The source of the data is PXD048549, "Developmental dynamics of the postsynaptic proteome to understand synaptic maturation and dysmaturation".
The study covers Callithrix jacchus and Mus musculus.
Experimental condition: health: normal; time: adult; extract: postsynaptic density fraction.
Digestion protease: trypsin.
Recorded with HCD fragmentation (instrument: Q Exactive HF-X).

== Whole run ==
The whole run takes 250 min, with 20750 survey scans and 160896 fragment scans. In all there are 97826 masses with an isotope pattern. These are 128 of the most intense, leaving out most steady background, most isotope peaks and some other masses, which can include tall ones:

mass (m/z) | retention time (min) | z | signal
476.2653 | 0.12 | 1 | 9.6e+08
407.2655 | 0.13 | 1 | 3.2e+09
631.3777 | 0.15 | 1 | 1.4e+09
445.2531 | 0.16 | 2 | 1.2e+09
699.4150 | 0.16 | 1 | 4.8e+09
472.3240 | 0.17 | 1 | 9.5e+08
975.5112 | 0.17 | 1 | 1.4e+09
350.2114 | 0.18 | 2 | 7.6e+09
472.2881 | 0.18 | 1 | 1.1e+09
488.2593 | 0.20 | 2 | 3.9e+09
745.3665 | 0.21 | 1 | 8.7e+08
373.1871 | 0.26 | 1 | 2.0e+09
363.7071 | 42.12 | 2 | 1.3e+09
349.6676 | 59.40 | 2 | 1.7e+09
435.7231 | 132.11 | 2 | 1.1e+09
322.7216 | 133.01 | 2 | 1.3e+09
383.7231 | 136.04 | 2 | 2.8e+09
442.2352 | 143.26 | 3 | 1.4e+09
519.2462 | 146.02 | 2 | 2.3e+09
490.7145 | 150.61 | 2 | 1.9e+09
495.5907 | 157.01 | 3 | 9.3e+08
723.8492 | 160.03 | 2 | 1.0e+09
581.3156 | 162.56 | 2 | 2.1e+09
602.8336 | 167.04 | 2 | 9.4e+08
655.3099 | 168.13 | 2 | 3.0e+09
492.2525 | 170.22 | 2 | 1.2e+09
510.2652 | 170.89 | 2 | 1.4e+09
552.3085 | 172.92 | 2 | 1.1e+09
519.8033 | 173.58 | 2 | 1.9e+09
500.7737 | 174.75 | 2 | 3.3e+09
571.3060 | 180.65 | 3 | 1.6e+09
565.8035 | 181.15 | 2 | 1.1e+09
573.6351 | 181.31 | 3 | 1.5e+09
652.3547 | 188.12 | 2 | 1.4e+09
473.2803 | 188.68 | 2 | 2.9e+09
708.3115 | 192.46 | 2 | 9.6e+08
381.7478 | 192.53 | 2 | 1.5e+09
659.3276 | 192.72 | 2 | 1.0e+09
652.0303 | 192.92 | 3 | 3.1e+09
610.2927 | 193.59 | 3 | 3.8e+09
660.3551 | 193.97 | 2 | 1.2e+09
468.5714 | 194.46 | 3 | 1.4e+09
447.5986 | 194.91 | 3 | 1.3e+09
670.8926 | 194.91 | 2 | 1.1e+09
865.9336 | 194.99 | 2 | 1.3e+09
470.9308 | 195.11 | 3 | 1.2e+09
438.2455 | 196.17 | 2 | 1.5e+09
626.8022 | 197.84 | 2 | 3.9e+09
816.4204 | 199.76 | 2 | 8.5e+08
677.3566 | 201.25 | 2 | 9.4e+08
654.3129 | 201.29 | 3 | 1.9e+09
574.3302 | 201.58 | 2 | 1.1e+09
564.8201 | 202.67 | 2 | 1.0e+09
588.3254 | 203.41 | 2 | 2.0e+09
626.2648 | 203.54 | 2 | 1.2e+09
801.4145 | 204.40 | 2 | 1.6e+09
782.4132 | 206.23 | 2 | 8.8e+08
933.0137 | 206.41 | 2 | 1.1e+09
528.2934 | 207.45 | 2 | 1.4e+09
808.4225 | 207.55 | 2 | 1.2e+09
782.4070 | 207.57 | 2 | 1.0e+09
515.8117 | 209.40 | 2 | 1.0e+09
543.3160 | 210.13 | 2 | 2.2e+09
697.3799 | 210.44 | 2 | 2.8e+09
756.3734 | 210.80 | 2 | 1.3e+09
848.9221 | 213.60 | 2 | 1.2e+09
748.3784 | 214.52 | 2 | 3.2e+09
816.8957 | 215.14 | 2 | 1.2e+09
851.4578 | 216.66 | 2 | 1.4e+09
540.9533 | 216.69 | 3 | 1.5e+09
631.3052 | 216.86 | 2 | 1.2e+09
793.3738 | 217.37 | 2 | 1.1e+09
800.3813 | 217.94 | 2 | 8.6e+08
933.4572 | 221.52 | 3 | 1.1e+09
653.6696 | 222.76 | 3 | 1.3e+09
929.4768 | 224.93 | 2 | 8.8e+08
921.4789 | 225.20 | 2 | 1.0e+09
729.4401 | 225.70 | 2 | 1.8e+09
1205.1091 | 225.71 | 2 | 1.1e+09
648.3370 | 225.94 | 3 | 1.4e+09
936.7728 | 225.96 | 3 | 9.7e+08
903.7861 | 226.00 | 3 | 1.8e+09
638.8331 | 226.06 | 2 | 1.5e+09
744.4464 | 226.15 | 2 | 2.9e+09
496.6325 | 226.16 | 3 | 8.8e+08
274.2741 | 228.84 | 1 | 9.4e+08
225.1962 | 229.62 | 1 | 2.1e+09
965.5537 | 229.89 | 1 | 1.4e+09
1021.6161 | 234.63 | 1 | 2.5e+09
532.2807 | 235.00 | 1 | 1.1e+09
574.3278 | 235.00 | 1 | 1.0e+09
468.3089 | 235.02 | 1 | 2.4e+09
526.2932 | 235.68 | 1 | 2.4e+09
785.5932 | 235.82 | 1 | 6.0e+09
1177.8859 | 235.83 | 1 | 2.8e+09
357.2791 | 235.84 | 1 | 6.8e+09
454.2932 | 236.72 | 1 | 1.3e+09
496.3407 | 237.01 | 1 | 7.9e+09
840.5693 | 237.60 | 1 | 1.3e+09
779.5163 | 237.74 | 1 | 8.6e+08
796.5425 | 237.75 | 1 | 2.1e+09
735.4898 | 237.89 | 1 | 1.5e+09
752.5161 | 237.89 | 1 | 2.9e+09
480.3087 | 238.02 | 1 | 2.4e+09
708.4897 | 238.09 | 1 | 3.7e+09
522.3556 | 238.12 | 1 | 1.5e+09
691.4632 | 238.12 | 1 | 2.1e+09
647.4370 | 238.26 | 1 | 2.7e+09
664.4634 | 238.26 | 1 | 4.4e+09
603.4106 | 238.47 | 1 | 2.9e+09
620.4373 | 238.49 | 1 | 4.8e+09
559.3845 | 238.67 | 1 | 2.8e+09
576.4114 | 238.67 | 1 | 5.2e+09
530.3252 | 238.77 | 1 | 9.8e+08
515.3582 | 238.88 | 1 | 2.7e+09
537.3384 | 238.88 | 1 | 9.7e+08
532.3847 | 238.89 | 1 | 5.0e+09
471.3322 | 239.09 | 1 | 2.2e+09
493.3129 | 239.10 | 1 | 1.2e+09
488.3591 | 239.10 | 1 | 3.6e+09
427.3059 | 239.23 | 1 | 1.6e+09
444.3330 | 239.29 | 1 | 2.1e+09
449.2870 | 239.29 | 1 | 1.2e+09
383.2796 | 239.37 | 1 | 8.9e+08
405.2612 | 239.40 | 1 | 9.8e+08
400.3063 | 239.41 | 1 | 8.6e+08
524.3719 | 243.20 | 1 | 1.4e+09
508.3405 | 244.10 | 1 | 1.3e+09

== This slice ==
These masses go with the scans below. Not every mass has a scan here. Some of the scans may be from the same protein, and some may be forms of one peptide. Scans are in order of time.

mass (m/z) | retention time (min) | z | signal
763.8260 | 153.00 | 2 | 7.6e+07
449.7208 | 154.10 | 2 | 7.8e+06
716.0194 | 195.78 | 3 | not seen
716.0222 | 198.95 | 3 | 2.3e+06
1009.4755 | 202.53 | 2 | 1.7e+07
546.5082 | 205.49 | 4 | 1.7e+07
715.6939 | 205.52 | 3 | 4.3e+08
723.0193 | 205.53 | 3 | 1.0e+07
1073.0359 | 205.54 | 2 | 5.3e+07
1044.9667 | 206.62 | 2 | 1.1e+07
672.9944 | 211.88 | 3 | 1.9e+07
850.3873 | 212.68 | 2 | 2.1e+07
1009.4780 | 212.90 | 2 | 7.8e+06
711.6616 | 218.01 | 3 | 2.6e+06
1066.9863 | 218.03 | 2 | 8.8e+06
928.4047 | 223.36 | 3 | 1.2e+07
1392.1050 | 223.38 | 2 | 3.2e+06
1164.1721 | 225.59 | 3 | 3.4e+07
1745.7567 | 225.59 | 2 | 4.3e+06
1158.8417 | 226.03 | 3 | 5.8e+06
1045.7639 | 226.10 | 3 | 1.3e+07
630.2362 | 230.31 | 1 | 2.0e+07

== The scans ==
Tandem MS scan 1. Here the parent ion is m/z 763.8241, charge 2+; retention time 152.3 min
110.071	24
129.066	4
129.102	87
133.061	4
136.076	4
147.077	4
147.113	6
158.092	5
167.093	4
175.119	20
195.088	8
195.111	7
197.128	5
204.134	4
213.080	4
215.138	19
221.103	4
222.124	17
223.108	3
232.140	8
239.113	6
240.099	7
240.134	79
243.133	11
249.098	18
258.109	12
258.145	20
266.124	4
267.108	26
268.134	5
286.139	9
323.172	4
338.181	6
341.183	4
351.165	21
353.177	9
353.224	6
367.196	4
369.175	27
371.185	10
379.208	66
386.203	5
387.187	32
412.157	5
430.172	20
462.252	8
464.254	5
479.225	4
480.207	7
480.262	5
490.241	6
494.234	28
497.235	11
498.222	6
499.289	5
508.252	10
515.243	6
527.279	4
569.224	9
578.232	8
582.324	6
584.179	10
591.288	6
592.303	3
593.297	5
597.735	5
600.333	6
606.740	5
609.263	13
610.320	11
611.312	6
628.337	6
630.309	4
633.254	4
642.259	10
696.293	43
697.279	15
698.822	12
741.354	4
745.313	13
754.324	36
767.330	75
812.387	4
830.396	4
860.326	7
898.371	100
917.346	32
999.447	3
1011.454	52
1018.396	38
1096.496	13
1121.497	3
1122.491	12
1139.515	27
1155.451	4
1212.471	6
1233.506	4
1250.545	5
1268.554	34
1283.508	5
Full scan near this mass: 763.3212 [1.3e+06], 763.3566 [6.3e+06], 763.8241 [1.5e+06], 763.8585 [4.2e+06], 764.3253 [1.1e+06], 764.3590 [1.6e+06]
Annotation: 379.208: int. LAGH | 1018.396: y8 | 754.324: p-H2O++ | 917.346: y7 | 110.071: H immonium | 175.119: y1 | 215.138: a2 | 243.133: b2 | 642.259: y11++ | 508.252: b5 | 584.179: y4 | 353.177: b4-H2O | 569.224: y9-H2O++ | 578.232: y9++ | 860.326: y6 | 591.288: b6-H2O | 1212.471: y10 | 490.241: b5-H2O | 1283.508: y11 | 158.092: y1-NH3 | 597.735: y10-H2O++ | 606.740: y10++ | 1155.451: y9 | 136.076: Y immonium | 633.254: y11-H2O++ | 266.124: int. AGH
Match: ELAGHTGYLSC[Carboxymethyl]C[Carboxymethyl]R picked at isotope +1 (0.99)
Source protein: Guanine nucleotide-binding protein G(I)/G(S)/G(T) subunit beta-1 (Gnb1, P62874, Mus musculus)

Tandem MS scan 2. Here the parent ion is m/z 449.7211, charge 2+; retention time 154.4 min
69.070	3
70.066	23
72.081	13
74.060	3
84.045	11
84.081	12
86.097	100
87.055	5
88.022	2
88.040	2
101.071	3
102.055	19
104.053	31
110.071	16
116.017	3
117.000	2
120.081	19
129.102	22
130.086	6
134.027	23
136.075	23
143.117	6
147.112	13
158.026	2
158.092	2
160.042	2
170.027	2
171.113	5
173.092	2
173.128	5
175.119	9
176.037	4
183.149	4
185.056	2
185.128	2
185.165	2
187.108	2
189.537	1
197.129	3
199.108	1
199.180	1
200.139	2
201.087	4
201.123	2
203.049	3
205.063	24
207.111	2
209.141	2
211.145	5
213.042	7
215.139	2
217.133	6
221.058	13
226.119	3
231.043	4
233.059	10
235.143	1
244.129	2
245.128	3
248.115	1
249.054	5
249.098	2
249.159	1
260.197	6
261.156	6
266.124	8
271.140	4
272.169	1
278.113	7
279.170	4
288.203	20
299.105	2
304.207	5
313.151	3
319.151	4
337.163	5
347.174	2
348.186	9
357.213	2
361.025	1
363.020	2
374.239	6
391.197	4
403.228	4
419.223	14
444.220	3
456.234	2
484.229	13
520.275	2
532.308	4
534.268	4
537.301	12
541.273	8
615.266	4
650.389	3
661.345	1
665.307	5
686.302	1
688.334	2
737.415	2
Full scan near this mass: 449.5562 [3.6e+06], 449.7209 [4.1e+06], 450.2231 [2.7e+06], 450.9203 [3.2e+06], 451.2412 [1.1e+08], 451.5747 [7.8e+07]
Annotation: 86.097: L/I immonium | 134.027: a1 | 136.075: Y immonium | 129.102: y1-H2O | 147.112: y1 | 221.058: a2 | 84.081: K-NH3 immonium | 537.301: y4 | 374.239: y3 | 260.197: y2 | 130.086: y1-NH3 | 87.055: N immonium | 249.054: b2 | 391.197: int. IYN | 231.043: b2-H2O | 650.389: y5 | 357.213: y3-NH3 | 737.415: y6 | 520.275: y4-NH3
Match: C[Carboxymethyl]SIYNLK (0.95)
Source protein: Guanine nucleotide-binding protein G(I)/G(S)/G(T) subunit beta-1 (Gnb1, P62874, Mus musculus) (or a close relative)

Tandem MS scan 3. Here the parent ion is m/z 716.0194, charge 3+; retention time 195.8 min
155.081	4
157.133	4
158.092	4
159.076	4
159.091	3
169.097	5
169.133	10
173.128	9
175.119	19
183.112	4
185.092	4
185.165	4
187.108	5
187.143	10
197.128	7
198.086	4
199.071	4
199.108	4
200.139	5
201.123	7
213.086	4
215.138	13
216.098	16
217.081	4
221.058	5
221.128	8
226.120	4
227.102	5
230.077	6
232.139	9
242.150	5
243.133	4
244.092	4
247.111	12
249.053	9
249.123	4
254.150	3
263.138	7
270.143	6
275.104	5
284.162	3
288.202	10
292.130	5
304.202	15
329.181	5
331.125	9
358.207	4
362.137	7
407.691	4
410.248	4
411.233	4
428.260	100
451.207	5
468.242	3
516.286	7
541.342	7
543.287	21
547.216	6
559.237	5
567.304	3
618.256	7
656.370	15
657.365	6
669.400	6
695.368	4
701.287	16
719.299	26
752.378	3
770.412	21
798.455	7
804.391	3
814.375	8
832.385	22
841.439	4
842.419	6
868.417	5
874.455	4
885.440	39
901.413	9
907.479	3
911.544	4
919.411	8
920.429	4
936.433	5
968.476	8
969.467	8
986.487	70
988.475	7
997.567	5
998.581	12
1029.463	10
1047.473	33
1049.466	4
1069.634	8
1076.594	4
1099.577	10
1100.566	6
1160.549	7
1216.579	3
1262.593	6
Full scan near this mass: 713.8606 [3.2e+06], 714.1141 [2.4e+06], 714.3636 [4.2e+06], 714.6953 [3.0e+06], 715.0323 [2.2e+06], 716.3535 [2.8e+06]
Annotation: 428.260: y4 | 986.487: y9 | 885.440: y8 | 1047.473: b10 | 719.299: b7 | 832.385: b8 | 543.287: y5 | 770.412: y7 | 175.119: y1 | 216.098: int. SQ | 701.287: b7-H2O | 656.370: y6 | 215.138: int. TL | 169.133: int. PV-CO | 187.143: int. TL-CO | 1099.577: y10 | 1029.463: b10-H2O | 331.125: int. TN[Deamidated]N | 232.139: y2 | 901.413: b9-H2O | 173.128: int. LS-CO | 919.411: b9 | 814.375: b8-H2O | 969.467: y9-NH3 | 968.476: y9-H2O | 197.128: int. PV | 1160.549: b11 | 618.256: b6 | 201.123: int. LS | 263.138: y5-H2O++ | 547.216: b5 | 230.077: int. N[Deamidated]N | 868.417: y8-NH3 | 451.207: b9-H2O++ | 200.139: b2 | 242.150: int. QI | 329.181: int. LSQ | 199.071: int. TN[Deamidated]-H2O | 183.112: b2-NH3 | 158.092: y1-NH3 | 407.691: b8-H2O++ | 411.233: y4-NH3 | 198.086: int. SQ-H2O | 217.081: int. TN[Deamidated] | 185.092: int. DP-CO | 213.086: int. DP | 410.248: y4-H2O | 254.150: int. PVG | 804.391: a8
Match: KAC[Carboxymethyl]ADATLSQITN[Deamidated]NIDPVGR (0.95)
Source protein: Guanine nucleotide-binding protein G(I)/G(S)/G(T) subunit beta-1 (Gnb1, P62874, Mus musculus)

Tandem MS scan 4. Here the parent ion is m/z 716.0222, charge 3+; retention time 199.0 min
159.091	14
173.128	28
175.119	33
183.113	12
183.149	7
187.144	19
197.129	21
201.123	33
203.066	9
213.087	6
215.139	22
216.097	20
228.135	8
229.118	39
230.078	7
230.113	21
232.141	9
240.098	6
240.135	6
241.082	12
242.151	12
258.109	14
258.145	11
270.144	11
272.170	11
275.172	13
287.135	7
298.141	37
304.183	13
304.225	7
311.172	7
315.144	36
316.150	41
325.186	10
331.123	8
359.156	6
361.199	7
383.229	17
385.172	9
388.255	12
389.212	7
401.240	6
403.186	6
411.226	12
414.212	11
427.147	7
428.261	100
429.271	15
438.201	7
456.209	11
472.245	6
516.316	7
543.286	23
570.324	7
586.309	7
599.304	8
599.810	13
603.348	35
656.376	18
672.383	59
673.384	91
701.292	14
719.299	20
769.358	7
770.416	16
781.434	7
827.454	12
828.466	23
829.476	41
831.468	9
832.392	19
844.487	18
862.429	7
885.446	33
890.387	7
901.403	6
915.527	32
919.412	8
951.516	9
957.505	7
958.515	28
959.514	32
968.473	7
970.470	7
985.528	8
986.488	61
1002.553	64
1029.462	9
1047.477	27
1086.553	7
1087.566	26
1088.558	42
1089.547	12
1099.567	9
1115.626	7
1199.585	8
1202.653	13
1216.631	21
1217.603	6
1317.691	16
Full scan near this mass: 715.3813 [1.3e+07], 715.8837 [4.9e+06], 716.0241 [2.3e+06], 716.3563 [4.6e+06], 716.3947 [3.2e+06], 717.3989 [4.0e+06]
Same precursor as scan 3, but 3 min later. Recurring here: scan 3's y2, y4, y5, y6, y7, y8, y9 and y10.
Annotation: 428.261: y4 | 986.488: y9 | 175.119: y1 | 885.446: y8 | 1047.477: b10 | 543.286: y5 | 719.299: b7 | 832.392: b8 | 656.376: y6 | 770.416: y7 | 701.292: b7-H2O | 258.109: int. ADA | 183.113: b2-NH3 | 1099.567: y10 | 1029.462: b10-H2O | 232.141: y2 | 331.123: int. TN[Deamidated]N | 919.412: b9 | 968.473: y9-H2O | 901.403: b9-H2O | 359.156: int. ADAT
Match: KAC[Carboxymethyl]ADATLSQITN[Deamidated]NIDPVGR (0.98)
Source protein: Guanine nucleotide-binding protein G(I)/G(S)/G(T) subunit beta-1 (Gnb1, P62874, Mus musculus)

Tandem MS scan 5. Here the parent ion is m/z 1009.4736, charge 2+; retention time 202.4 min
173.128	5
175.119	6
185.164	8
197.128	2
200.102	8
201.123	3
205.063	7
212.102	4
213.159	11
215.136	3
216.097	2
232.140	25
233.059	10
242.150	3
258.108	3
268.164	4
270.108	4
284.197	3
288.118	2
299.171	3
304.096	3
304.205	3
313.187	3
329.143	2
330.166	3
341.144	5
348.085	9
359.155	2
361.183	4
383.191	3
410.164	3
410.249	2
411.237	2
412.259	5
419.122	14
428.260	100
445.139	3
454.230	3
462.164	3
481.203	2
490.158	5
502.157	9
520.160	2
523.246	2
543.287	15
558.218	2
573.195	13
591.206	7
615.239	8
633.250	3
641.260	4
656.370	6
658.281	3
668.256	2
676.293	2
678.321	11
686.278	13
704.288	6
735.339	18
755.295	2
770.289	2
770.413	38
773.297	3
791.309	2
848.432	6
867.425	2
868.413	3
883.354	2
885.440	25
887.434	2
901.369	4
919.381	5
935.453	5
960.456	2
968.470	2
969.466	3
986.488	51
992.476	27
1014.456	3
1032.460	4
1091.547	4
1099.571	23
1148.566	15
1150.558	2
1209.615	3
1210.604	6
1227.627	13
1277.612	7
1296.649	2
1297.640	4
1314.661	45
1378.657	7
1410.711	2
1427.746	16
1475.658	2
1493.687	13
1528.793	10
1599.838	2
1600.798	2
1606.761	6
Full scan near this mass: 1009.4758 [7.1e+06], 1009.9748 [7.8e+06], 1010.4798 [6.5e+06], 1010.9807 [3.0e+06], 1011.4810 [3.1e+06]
Against scan 3, the neutral mass is about 128.10 Da lighter. The peaks in common include that scan's y2, y4, y5, y6, y7, y8, y9 and y10. Moved by the same mass: scan 3's b5 to 419.122 (b4 here), b6 to 490.158 (b5 here), b7 to 591.206 (b6 here), b8 to 704.288 (b7 here), b10 to 919.381 (b9 here).
Annotation: 428.260: y4 | 986.488: y9 | 1314.661: y12 | 770.413: y7 | 232.140: y2 | 885.440: y8 | 1099.571: y10 | 1427.746: y13 | 543.287: y5 | 419.122: b4 | 686.278: b7-H2O | 1227.627: y11 | 573.195: b6-H2O | 1528.793: y14 | 233.059: b2 | 348.085: int. C[Carboxymethyl]AD | 591.206: b6 | 205.063: a2 | 1210.604: y11-NH3 | 704.288: b7 | 175.119: y1 | 656.370: y6 | 173.128: int. LS-CO | 919.381: b9 | 490.158: b5 | 901.369: b9-H2O | 1297.640: y12-NH3 | 1032.460: b10 | 270.108: int. DAT-H2O | 201.123: int. LS | 304.096: b3 | 868.413: y8-NH3 | 1014.456: b10-H2O | 258.108: int. ADA | 1209.615: y11-H2O | 969.466: y9-NH3 | 330.166: int. ITN[Deamidated] | 462.164: a5 | 215.136: int. TL | 242.150: int. QI | 676.293: a7 | 1599.838: y15 | 1296.649: y12-H2O | 968.470: y9-H2O | 411.237: y4-NH3 | 288.118: int. DAT | 197.128: int. PV | 410.249: y4-H2O | 867.425: y8-H2O | 1410.711: y13-NH3 | 216.097: int. SQ | 1475.658: b14 | 359.155: int. ADAT
Match: AC[Carboxymethyl]ADATLSQITN[Deamidated]NIDPVGR (0.98)
Source protein: Guanine nucleotide-binding protein G(I)/G(S)/G(T) subunit beta-1 (Gnb1, P62874, Mus musculus)

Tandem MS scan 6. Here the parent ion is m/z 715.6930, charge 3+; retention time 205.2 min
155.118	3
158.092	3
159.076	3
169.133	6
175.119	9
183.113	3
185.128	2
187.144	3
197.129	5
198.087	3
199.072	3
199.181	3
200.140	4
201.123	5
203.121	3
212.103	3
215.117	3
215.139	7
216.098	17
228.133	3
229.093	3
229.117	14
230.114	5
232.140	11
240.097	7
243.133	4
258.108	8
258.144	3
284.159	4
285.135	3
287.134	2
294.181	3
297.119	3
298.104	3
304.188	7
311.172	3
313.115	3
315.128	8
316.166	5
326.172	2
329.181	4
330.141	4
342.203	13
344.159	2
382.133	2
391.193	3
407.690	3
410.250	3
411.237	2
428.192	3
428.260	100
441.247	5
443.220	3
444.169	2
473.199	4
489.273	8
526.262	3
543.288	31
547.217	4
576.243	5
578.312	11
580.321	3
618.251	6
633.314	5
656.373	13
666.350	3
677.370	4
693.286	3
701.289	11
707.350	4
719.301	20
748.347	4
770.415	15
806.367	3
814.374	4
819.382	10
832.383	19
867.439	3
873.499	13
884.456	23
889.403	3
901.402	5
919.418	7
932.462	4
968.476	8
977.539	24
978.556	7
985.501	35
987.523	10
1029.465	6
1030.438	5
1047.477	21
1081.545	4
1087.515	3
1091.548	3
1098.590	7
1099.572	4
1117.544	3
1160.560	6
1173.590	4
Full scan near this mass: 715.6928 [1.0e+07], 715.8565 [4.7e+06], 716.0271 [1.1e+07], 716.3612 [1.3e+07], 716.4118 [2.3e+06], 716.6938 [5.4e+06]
Against scan 3, this peptide measures about 0.98 Da lighter. Shared peaks include that scan's b10, b11, y1, y2, y4, y5, y6 and y7. Moved by the same mass: that scan's y8 to 884.456, y9 to 985.501, y10 to 1098.590.
Annotation: 428.260: y4 | 985.501: y9 | 543.288: y5 | 884.456: y8 | 1047.477: b10 | 719.301: b7 | 832.383: b8 | 216.098: int. SQ | 770.415: y7 | 229.117: int. ID | 656.373: y6 | 232.140: y2 | 701.289: b7-H2O | 175.119: y1 | 968.476: y9-NH3 | 258.108: int. ADA | 1098.590: y10 | 919.418: b9 | 215.139: int. TL | 1029.465: b10-H2O | 1160.560: b11 | 169.133: int. PV-CO | 618.251: b6 | 901.402: b9-H2O | 201.123: int. LS | 197.129: int. PV | 329.181: int. LSQ | 200.140: b2 | 814.374: b8-H2O | 547.217: b5 | 330.141: int. TNN | 183.113: b2-NH3 | 198.087: int. SQ-H2O | 526.262: y5-NH3 | 407.690: b8-H2O++ | 311.172: int. LSQ-H2O | 187.144: int. TL-CO | 410.250: y4-H2O | 229.093: int. NN | 228.133: int. NI | 158.092: y1-NH3 | 443.220: int. ITNN | 411.237: y4-NH3 | 326.172: int. IDP
Match: KAC[Carboxymethyl]ADATLSQITNNIDPVGR (0.99)
Source protein: Guanine nucleotide-binding protein G(I)/G(S)/G(T) subunit beta-1 (Gnb1, P62874, Mus musculus)
Further peaks fit a co-eluting peptide: ALQQSNSSLTGQLADLESER [z=3] - 185.128: b2 | 391.193: y3 | 441.247: b4 | 633.314: y5 | 748.347: y6 | 819.382: y7 | 932.462: y8 | 1117.544: y10

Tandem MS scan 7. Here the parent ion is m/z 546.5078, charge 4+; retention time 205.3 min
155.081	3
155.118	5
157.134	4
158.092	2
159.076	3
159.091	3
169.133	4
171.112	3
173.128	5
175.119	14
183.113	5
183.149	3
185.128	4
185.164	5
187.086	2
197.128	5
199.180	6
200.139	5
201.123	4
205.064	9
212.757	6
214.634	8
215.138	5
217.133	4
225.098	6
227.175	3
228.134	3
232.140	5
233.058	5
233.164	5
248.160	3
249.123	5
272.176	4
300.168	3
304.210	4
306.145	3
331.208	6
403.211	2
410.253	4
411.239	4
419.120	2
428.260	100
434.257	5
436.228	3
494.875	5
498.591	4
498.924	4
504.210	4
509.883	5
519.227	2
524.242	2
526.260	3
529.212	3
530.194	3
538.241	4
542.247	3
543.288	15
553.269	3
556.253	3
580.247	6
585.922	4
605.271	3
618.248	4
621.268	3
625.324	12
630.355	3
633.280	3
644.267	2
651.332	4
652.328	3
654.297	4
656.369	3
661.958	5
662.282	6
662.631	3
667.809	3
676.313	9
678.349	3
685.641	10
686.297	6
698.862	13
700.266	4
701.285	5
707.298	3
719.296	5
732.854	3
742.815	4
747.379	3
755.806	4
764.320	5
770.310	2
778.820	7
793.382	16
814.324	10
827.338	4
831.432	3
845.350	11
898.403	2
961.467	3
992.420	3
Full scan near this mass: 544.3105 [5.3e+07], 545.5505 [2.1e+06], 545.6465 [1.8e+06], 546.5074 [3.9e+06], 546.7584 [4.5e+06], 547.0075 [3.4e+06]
Annotation: nothing assigned
Match: no peptide assigned

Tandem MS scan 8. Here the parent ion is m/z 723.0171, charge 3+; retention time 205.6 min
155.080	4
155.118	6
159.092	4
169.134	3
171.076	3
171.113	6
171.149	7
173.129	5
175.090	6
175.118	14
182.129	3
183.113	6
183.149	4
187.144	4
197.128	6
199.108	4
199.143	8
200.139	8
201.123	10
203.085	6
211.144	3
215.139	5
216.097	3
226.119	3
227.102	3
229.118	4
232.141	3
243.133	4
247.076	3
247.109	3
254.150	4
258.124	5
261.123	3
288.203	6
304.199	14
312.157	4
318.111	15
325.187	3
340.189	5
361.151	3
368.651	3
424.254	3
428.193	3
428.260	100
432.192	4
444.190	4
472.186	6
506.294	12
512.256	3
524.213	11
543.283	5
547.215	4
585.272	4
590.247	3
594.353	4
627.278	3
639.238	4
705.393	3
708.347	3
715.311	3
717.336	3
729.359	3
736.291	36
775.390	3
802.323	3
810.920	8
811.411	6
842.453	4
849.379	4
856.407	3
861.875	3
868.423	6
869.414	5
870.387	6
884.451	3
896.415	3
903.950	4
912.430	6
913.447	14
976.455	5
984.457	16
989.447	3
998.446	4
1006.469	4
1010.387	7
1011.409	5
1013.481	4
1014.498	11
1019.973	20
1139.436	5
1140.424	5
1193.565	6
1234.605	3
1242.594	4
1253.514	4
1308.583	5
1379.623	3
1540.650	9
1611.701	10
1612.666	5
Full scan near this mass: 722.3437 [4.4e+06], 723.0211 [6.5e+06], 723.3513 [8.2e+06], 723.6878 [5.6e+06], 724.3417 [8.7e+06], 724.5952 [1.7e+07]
Annotation: nothing assigned
Match: no reliable match

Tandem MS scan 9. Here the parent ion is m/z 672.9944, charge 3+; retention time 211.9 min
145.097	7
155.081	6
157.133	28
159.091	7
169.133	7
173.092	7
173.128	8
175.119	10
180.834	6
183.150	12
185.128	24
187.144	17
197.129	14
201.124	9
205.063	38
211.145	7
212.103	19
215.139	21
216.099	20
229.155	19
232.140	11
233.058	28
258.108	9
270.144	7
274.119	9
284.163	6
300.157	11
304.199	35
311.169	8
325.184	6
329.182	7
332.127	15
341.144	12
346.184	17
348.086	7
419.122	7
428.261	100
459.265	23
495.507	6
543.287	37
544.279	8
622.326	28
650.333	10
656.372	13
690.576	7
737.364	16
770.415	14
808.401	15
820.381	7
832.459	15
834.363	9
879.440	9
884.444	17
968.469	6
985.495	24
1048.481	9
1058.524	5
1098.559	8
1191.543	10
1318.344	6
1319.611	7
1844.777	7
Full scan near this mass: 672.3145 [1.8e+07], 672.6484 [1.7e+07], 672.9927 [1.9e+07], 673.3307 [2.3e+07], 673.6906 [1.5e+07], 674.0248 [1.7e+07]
Against scan 5, this peptide measures about 0.97 Da lighter. Recurring here: scan 5's b2, b4, y1, y2, y4, y5, y6 and y7.
Annotation: 428.261: y4 | 205.063: a2 | 543.287: y5 | 233.058: b2 | 770.415: y7 | 656.372: y6 | 232.140: y2 | 175.119: y1 | 258.108: int. ADA | 311.169: int. LSQ-H2O | 348.086: int. C[Carboxymethyl]AD | 419.122: b4 | 329.182: int. LSQ | 968.469: y9-NH3
Match: AC[Carboxymethyl]ADATLSQITNNIDPVGR (0.99)
Source protein: Guanine nucleotide-binding protein G(I)/G(S)/G(T) subunit beta-1 (Gnb1, P62874, Mus musculus)

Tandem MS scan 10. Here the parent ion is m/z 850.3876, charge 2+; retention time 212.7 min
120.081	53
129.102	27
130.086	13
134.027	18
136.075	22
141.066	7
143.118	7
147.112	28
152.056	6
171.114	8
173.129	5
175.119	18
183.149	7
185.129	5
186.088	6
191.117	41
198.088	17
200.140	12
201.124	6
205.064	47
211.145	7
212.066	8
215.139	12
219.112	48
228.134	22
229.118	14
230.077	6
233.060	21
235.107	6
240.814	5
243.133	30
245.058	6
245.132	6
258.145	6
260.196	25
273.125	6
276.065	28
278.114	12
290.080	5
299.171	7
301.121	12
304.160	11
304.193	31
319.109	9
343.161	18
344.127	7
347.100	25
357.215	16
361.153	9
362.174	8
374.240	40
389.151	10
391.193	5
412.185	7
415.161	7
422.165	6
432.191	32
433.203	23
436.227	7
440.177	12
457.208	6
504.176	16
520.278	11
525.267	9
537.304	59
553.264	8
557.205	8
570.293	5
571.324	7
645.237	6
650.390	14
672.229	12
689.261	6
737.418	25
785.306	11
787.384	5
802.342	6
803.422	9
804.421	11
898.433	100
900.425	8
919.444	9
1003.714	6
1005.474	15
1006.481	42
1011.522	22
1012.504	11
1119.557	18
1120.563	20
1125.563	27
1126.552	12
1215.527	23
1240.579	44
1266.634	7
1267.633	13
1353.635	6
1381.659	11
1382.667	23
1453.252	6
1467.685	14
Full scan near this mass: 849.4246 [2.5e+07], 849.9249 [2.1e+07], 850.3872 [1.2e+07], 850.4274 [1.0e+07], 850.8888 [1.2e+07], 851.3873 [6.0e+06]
Compared with scan 2, this peptide measures about 801.33 Da heavier. Recurring here: scan 2's y1, y2, y3, y4, y5 and y6.
Annotation: 898.433: y7 | 537.304: y4 | 205.064: a2 | 1240.579: y10 | 374.240: y3 | 147.112: y1 | 276.065: int. C[Carboxymethyl]GG | 1125.563: y9 | 129.102: y1-H2O | 347.100: b4 | 260.196: y2 | 737.418: y6 | 1011.522: y8 | 136.075: Y immonium | 228.134: int. GGL | 233.060: b2 | 343.161: int. LDN | 504.176: int. DNIC[Carboxymethyl] | 357.215: y3-NH3 | 650.390: y5 | 130.086: y1-NH3 | 672.229: b7-NH3 | 520.278: y4-NH3 | 785.306: b8-NH3 | 389.151: int. NIC[Carboxymethyl] | 319.109: a4 | 557.205: b6-H2O | 689.261: b7 | 802.342: b8 | 290.080: b3
Match: AC[Carboxymethyl]GGLDNIC[Carboxymethyl]SIYNLK (0.99)
Source protein: Guanine nucleotide-binding protein G(I)/G(S)/G(T) subunit beta-1 (Gnb1, P62874, Mus musculus) (or a close relative)

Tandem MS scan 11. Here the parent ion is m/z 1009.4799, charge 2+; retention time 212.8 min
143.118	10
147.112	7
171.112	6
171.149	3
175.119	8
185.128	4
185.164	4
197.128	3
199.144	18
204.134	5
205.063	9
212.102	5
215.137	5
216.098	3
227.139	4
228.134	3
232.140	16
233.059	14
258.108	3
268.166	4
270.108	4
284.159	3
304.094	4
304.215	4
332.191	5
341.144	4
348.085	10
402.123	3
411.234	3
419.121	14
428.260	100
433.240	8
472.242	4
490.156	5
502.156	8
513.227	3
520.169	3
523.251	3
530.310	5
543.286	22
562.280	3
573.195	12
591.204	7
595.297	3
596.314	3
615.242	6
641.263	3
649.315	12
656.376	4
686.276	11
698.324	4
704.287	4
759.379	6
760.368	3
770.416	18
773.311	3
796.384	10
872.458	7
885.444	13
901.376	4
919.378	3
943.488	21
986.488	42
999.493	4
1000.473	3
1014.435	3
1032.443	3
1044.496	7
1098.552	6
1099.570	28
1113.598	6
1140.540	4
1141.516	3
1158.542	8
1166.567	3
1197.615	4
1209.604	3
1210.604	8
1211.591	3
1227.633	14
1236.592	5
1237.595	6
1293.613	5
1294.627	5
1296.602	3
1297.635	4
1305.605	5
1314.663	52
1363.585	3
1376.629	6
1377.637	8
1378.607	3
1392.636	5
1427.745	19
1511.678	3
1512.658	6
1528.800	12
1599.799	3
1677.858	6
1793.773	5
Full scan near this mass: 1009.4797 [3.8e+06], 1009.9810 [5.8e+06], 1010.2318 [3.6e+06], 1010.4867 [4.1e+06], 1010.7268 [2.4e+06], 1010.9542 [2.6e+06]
The same precursor as scan 5, but 10 min later. Shared peaks include scan 5's y7, y8, y9, y10, y11, y12, y13 and y14.
Annotation: 428.260: y4 | 1314.663: y12 | 986.488: y9 | 1099.570: y10 | 543.286: y5 | 1427.745: y13 | 770.416: y7 | 232.140: y2 | 233.059: b2 | 1227.633: y11 | 419.121: b4 | 885.444: y8 | 1528.800: y14 | 573.195: b6-H2O | 649.315: y12-NH3++ | 686.276: b7-H2O | 348.085: int. C[Carboxymethyl]AD | 205.063: a2 | 1210.604: y11-NH3 | 175.119: y1 | 591.204: b6 | 490.156: b5 | 215.137: int. TL | 656.376: y6 | 1297.635: y12-NH3 | 704.287: b7 | 304.094: b3 | 901.376: b9-H2O | 773.311: b8-H2O | 228.134: int. NI | 216.098: int. SQ | 919.378: b9 | 258.108: int. ADA | 197.128: int. PV | 1209.604: y11-H2O | 411.234: y4-NH3 | 1000.473: p-H2O++
Match: AC[Carboxymethyl]ADATLSQITN[Deamidated]NIDPVGR (0.98)
Source protein: Guanine nucleotide-binding protein G(I)/G(S)/G(T) subunit beta-1 (Gnb1, P62874, Mus musculus)

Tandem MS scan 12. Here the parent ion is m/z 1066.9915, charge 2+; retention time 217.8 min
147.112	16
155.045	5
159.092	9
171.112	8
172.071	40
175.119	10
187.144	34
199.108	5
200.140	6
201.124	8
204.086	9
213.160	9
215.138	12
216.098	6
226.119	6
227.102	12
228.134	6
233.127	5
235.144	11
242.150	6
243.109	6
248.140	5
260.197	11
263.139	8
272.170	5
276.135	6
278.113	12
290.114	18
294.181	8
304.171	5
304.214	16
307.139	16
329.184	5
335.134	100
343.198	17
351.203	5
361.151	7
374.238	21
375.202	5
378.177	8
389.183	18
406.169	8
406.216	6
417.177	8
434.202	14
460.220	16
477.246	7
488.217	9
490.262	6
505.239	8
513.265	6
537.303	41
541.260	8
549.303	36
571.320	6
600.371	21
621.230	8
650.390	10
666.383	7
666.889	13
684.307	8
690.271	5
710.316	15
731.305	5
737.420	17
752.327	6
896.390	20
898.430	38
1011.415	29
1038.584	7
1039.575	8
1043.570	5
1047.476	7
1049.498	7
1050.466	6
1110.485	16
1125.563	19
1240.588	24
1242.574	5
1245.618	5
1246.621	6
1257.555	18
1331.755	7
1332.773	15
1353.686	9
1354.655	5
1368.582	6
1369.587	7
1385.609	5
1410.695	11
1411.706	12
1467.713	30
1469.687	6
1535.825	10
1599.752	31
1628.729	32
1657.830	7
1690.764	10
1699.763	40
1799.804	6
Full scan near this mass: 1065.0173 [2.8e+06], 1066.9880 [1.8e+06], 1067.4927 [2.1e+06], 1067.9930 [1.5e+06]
Relative to scan 10, the neutral mass is about 433.21 Da heavier. Shared peaks include that scan's y2, y3, y4, y5, y6, y7, y9 and y10.
Annotation: 335.134: b3 | 537.303: y4 | 172.071: b2 | 1699.763: y15 | 898.430: y7 | 1628.729: y14 | 1467.713: y13 | 1240.588: y10 | 374.238: y3 | 1125.563: y9 | 737.420: y6 | 147.112: y1 | 307.139: a3 | 434.202: b4 | 1411.706: y12 isotope | 278.113: int. NY | 235.144: int. YV-CO | 1410.695: y12 | 260.197: y2 | 650.390: y5 | 488.217: b5-NH3 | 171.112: int. VA | 505.239: b5 | 263.139: int. YV | 417.177: b4-NH3 | 201.124: int. SI | 477.246: a5 | 200.140: int. NI-CO | 228.134: int. NI | 155.045: b2-NH3
Match: GNYVAC[Carboxymethyl]GGLDNIC[Carboxymethyl]SIYNLK (0.99)
Source protein: Guanine nucleotide-binding protein G(I)/G(S)/G(T) subunit beta-1 (Gnb1, P62874, Mus musculus) (or a close relative)

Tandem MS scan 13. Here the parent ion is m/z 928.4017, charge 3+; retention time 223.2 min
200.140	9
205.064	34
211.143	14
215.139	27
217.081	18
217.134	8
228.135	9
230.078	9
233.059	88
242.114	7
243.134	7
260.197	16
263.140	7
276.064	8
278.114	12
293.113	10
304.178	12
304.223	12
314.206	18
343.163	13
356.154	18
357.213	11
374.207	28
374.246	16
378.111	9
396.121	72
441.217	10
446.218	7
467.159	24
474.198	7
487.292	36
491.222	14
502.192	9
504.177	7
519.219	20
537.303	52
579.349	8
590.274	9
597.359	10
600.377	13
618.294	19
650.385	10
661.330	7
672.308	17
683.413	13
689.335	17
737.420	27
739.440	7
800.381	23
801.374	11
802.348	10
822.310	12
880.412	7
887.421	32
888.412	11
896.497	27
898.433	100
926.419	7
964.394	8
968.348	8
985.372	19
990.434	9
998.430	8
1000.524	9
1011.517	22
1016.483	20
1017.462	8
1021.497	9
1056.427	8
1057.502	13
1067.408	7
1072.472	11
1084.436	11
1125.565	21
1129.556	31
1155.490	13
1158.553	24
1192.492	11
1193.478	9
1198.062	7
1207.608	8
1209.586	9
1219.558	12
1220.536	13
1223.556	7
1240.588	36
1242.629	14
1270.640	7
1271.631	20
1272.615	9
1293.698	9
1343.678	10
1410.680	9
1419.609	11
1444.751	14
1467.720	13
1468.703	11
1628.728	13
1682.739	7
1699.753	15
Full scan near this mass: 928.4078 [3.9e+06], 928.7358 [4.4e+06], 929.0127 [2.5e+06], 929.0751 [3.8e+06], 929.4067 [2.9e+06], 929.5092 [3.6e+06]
Against scan 12, this peptide measures about 650.21 Da heavier. The peaks in common include scan 12's y6, y7, y9, y10, y12, y13, y14 and y15. Moved by the same mass: scan 12's b3 to 985.372 (b9 here), b4 to 1084.436 (b10 here).
Annotation: 898.433: y7 | 233.059: b2 | 396.121: b3 | 537.303: y4 | 1240.588: y10 | 205.064: a2 | 737.420: y6 | 467.159: b4 | 1011.517: y8 | 1125.565: y9 | 519.219: int. PSGNY | 985.372: b9 | 356.154: int. PSGN | 374.246: y3 | 260.197: y2 | 1699.753: y15 | 1155.490: b11 | 343.163: int. LDN | 1628.728: y14 | 1467.720: y13 | 822.310: b8 | 278.114: int. NY | 1084.436: b10 | 357.213: y3-NH3 | 650.385: y5 | 200.140: int. NI-CO | 1410.680: y12 | 378.111: b3-H2O | 228.135: int. NI | 230.078: int. DN | 276.064: int. C[Carboxymethyl]GG | 968.348: b9-NH3 | 504.177: int. DNIC[Carboxymethyl] | 242.114: int. PSG | 1067.408: b10-NH3 | 1223.556: y10-NH3 | 1682.739: y15-NH3 | 263.140: int. YV | 880.412: y7-H2O
Match: C[Carboxymethyl]AYAPSGNYVAC[Carboxymethyl]GGLDNIC[Carboxymethyl]SIYNLK (0.99)
Source protein: Guanine nucleotide-binding protein G(I)/G(S)/G(T) subunit beta-1 (Gnb1, P62874, Mus musculus) (or a close relative)

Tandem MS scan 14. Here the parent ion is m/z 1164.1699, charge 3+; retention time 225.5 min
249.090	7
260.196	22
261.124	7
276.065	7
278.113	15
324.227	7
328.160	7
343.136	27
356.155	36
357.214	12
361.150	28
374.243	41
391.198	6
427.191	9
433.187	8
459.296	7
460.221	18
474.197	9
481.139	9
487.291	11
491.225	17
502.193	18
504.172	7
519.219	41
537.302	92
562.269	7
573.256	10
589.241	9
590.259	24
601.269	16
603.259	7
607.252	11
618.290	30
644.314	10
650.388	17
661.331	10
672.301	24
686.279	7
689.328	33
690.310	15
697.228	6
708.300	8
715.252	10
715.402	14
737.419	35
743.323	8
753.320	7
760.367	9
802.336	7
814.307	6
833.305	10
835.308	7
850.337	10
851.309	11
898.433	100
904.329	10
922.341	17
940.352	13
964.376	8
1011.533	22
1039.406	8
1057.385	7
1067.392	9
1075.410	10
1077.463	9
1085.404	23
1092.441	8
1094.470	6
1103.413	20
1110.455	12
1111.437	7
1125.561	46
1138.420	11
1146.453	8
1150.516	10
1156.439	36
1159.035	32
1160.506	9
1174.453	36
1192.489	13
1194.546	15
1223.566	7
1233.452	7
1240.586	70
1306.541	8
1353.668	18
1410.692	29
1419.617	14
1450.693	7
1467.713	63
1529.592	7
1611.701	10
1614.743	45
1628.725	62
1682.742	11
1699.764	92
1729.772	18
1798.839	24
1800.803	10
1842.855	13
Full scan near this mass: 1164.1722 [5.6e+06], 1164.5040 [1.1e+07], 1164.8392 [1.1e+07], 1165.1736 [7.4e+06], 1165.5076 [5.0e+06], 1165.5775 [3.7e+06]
Compared with scan 13, this peptide measures about 707.30 Da heavier. Shared peaks include that scan's y6, y7, y9, y10, y12, y13, y14 and y15. Moved by the same mass: scan 13's b2 to 940.352 (b8 here), b3 to 1103.413 (b9 here), b4 to 1174.453 (b10 here), b8 to 1529.592 (b14 here).
Annotation: 898.433: y7 | 1699.764: y15 | 537.302: y4 | 1240.586: y10 | 1467.713: y13 | 1628.725: y14 | 1125.561: y9 | 374.243: y3 | 519.219: int. PSGNY | 356.155: int. PSGN | 1174.453: b10 | 1156.439: b10-H2O | 737.419: y6 | 1159.035: y21++ | 618.290: int. PSGNYV | 1410.692: y12 | 361.150: b3 | 343.136: b3-H2O | 1798.839: y16 | 1085.404: b9-H2O | 260.196: y2 | 1103.413: b9 | 460.221: b4 | 1353.668: y11 | 922.341: b8-H2O | 650.388: y5 | 278.113: int. NY | 1194.546: y22++ | 940.352: b8 | 357.214: y3-NH3 | 1110.455: b10-CH4SO | 607.252: b5 | 1682.742: y15-NH3 | 851.309: b7-H2O | 1150.516: y21-NH3++ | 1611.701: y14-NH3 | 481.139: int. M[Oxidation]TC[Carboxymethyl]A | 589.241: b5-H2O | 708.300: b6 | 1146.453: a10 | 433.187: int. WVM[Oxidation] | 276.065: int. C[Carboxymethyl]GG | 1223.566: y10-NH3 | 504.172: int. DNIC[Carboxymethyl] | 1529.592: b14 | 1450.693: y13-NH3 | 249.090: int. M[Oxidation]T | 391.198: int. IYN
Match: SSWVM[Oxidation]TC[Carboxymethyl]AYAPSGNYVAC[Carboxymethyl]GGLDNIC[Carboxymethyl]SIYNLK (0.99)
Source protein: Guanine nucleotide-binding protein G(I)/G(S)/G(T) subunit beta-1 (Gnb1, P62874, Mus musculus) (or a close relative)

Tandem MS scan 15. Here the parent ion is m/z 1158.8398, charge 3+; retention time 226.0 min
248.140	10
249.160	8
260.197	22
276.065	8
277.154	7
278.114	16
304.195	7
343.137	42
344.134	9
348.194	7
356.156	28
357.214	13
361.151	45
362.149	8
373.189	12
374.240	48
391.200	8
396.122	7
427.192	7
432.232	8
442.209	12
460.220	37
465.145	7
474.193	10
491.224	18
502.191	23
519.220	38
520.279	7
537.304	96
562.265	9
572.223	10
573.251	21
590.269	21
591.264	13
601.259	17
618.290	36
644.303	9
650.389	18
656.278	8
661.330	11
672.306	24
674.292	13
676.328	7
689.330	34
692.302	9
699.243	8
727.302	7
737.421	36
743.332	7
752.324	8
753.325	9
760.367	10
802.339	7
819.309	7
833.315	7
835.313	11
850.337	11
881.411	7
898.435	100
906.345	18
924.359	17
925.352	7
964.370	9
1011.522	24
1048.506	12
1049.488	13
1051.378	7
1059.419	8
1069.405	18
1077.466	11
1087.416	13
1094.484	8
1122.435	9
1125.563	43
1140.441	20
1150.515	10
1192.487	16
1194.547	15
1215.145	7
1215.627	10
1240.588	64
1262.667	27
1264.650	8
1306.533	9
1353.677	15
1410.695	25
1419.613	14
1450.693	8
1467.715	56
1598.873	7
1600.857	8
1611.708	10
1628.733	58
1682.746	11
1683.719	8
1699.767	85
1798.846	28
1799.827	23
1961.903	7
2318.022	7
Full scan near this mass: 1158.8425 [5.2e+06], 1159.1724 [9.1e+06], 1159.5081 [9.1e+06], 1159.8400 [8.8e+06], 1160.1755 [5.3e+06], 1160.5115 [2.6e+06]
Against scan 14, the neutral mass is about 15.99 Da lighter. The peaks in common include that scan's y10, y11, y12, y13, y14, y15, y16 and y22++. Moved by the same mass: that scan's b5 to 591.264, b6 to 692.302, b8 to 924.359, b9 to 1087.416.
Annotation: 898.435: y7 | 537.304: y4 | 1699.767: y15 | 1240.588: y10 | 1628.733: y14 | 1467.715: y13 | 374.240: y3 | 361.151: b3 | 1125.563: y9 | 343.137: b3-H2O | 519.220: int. PSGNY | 460.220: b4 | 618.290: int. PSGNYV | 737.421: y6 | 356.156: int. PSGN | 1798.846: y16 | 1410.695: y12 | 1011.522: y8 | 260.197: y2 | 573.251: b5-H2O | 1140.441: b10-H2O | 650.389: y5 | 906.345: b8-H2O | 1069.405: b9-H2O | 924.359: b8 | 278.114: int. NY | 1353.677: y11 | 1194.547: y22++ | 1087.416: b9 | 591.264: b5 | 674.292: b6-H2O | 357.214: y3-NH3 | 442.209: b4-H2O | 373.189: int. SWV | 1682.746: y15-NH3 | 835.313: b7-H2O | 1150.515: y21-NH3++ | 1611.708: y14-NH3 | 692.302: b6 | 249.160: int. IY-CO | 391.200: int. IYN | 276.065: int. C[Carboxymethyl]GG | 1450.693: y13-NH3 | 881.411: y7-NH3 | 396.122: int. C[Carboxymethyl]AY | 277.154: int. IY | 465.145: int. MTC[Carboxymethyl]A | 1961.903: y17 | 520.279: y4-NH3
Match: SSWVMTC[Carboxymethyl]AYAPSGNYVAC[Carboxymethyl]GGLDNIC[Carboxymethyl]SIYNLK (0.99)
Source protein: Guanine nucleotide-binding protein G(I)/G(S)/G(T) subunit beta-1 (Gnb1, P62874, Mus musculus) (or a close relative)

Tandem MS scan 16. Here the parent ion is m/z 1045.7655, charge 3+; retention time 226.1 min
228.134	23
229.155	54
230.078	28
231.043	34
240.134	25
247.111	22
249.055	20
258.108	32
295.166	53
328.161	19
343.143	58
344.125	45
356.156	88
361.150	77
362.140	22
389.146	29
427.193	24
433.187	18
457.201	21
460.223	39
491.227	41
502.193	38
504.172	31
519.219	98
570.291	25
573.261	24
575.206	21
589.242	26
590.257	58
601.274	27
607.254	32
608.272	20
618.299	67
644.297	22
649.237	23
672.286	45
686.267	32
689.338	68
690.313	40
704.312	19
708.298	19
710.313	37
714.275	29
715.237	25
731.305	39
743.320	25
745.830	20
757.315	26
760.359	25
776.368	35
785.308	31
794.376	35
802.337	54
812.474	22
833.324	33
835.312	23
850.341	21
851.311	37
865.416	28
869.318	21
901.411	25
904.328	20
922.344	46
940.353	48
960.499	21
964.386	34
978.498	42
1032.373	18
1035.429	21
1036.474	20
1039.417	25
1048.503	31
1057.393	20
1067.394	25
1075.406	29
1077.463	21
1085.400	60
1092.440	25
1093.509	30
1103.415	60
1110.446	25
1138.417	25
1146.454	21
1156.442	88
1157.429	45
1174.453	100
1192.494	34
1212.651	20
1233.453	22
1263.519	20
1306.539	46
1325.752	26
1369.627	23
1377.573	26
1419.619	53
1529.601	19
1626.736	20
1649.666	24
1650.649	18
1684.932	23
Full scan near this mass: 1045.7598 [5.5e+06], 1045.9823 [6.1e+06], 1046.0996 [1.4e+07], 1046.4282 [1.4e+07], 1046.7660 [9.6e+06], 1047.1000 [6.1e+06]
Against scan 14, this peptide measures about 355.21 Da lighter. The peaks in common include that scan's b3, b4, b5, b6, b8, b9, b10 and b14.
Annotation: 1174.453: b10 | 519.219: int. PSGNY | 356.156: int. PSGN | 1156.442: b10-H2O | 361.150: b3 | 1085.400: b9-H2O | 1103.415: b9 | 343.143: b3-H2O | 295.166: y2 | 940.353: b8 | 922.344: b8-H2O | 344.125: int. IC[Carboxymethyl]S-H2O | 460.223: b4 | 851.311: b7-H2O | 607.254: b5 | 504.172: int. DNIC[Carboxymethyl] | 389.146: int. NIC[Carboxymethyl] | 589.242: b5-H2O | 1039.417: b9-CH4SO | 228.134: int. GGL | 362.140: int. IC[Carboxymethyl]S | 1146.454: a10 | 869.318: b7 | 1529.601: b14 | 708.298: b6 | 433.187: int. WVM[Oxidation]
Match: SSWVM[Oxidation]TC[Carboxymethyl]AYAPSGNYVAC[Carboxymethyl]GGLDNIC[Carboxymethyl]SIY (0.90)
Source protein: Guanine nucleotide-binding protein G(I)/G(S)/G(T) subunit beta-1 (Gnb1, P62874, Mus musculus) (or a close relative)

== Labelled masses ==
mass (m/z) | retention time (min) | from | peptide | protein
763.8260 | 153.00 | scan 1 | ELAGHTGYLSC[Carboxymethyl]C[Carboxymethyl]R picked at isotope +1 | Gnb1
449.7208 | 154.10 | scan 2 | C[Carboxymethyl]SIYNLK | Gnb1 (or a close relative)
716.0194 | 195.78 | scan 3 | KAC[Carboxymethyl]ADATLSQITN[Deamidated]NIDPVGR | Gnb1
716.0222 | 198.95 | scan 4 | KAC[Carboxymethyl]ADATLSQITN[Deamidated]NIDPVGR | Gnb1
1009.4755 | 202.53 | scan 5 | AC[Carboxymethyl]ADATLSQITN[Deamidated]NIDPVGR | Gnb1
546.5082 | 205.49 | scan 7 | unknown | -
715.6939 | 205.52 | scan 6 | KAC[Carboxymethyl]ADATLSQITNNIDPVGR | Gnb1
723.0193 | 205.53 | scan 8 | unknown | -
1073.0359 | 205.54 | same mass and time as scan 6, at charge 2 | KAC[Carboxymethyl]ADATLSQITNNIDPVGR | Gnb1
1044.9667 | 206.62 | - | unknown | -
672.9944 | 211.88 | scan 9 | AC[Carboxymethyl]ADATLSQITNNIDPVGR | Gnb1
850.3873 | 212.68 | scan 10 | AC[Carboxymethyl]GGLDNIC[Carboxymethyl]SIYNLK | Gnb1 (or a close relative)
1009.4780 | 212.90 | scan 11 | AC[Carboxymethyl]ADATLSQITN[Deamidated]NIDPVGR | Gnb1
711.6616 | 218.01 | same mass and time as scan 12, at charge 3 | GNYVAC[Carboxymethyl]GGLDNIC[Carboxymethyl]SIYNLK | Gnb1 (or a close relative)
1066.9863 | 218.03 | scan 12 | GNYVAC[Carboxymethyl]GGLDNIC[Carboxymethyl]SIYNLK | Gnb1 (or a close relative)
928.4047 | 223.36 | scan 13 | C[Carboxymethyl]AYAPSGNYVAC[Carboxymethyl]GGLDNIC[Carboxymethyl]SIYNLK | Gnb1 (or a close relative)
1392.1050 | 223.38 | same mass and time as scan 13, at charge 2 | C[Carboxymethyl]AYAPSGNYVAC[Carboxymethyl]GGLDNIC[Carboxymethyl]SIYNLK | Gnb1 (or a close relative)
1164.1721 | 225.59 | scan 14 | SSWVM[Oxidation]TC[Carboxymethyl]AYAPSGNYVAC[Carboxymethyl]GGLDNIC[Carboxymethyl]SIYNLK | Gnb1 (or a close relative)
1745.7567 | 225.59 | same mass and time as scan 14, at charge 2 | SSWVM[Oxidation]TC[Carboxymethyl]AYAPSGNYVAC[Carboxymethyl]GGLDNIC[Carboxymethyl]SIYNLK | Gnb1 (or a close relative)
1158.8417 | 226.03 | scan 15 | SSWVMTC[Carboxymethyl]AYAPSGNYVAC[Carboxymethyl]GGLDNIC[Carboxymethyl]SIYNLK | Gnb1 (or a close relative)
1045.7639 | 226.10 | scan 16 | SSWVM[Oxidation]TC[Carboxymethyl]AYAPSGNYVAC[Carboxymethyl]GGLDNIC[Carboxymethyl]SIY | Gnb1 (or a close relative)
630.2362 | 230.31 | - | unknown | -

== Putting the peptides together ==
- Scans 1, 2, 3, 4, 5, 6, 9, 10, 11, 12, 13, 14, 15 and 16: 9 peptides of Guanine nucleotide-binding protein G(I)/G(S)/G(T) subunit beta-1 (Gnb1, P62874, Mus musculus). These scans cover residues 23-42, 97-127 and 138-150 of its 340 residues. 6 of the peptides could also come from a close relative.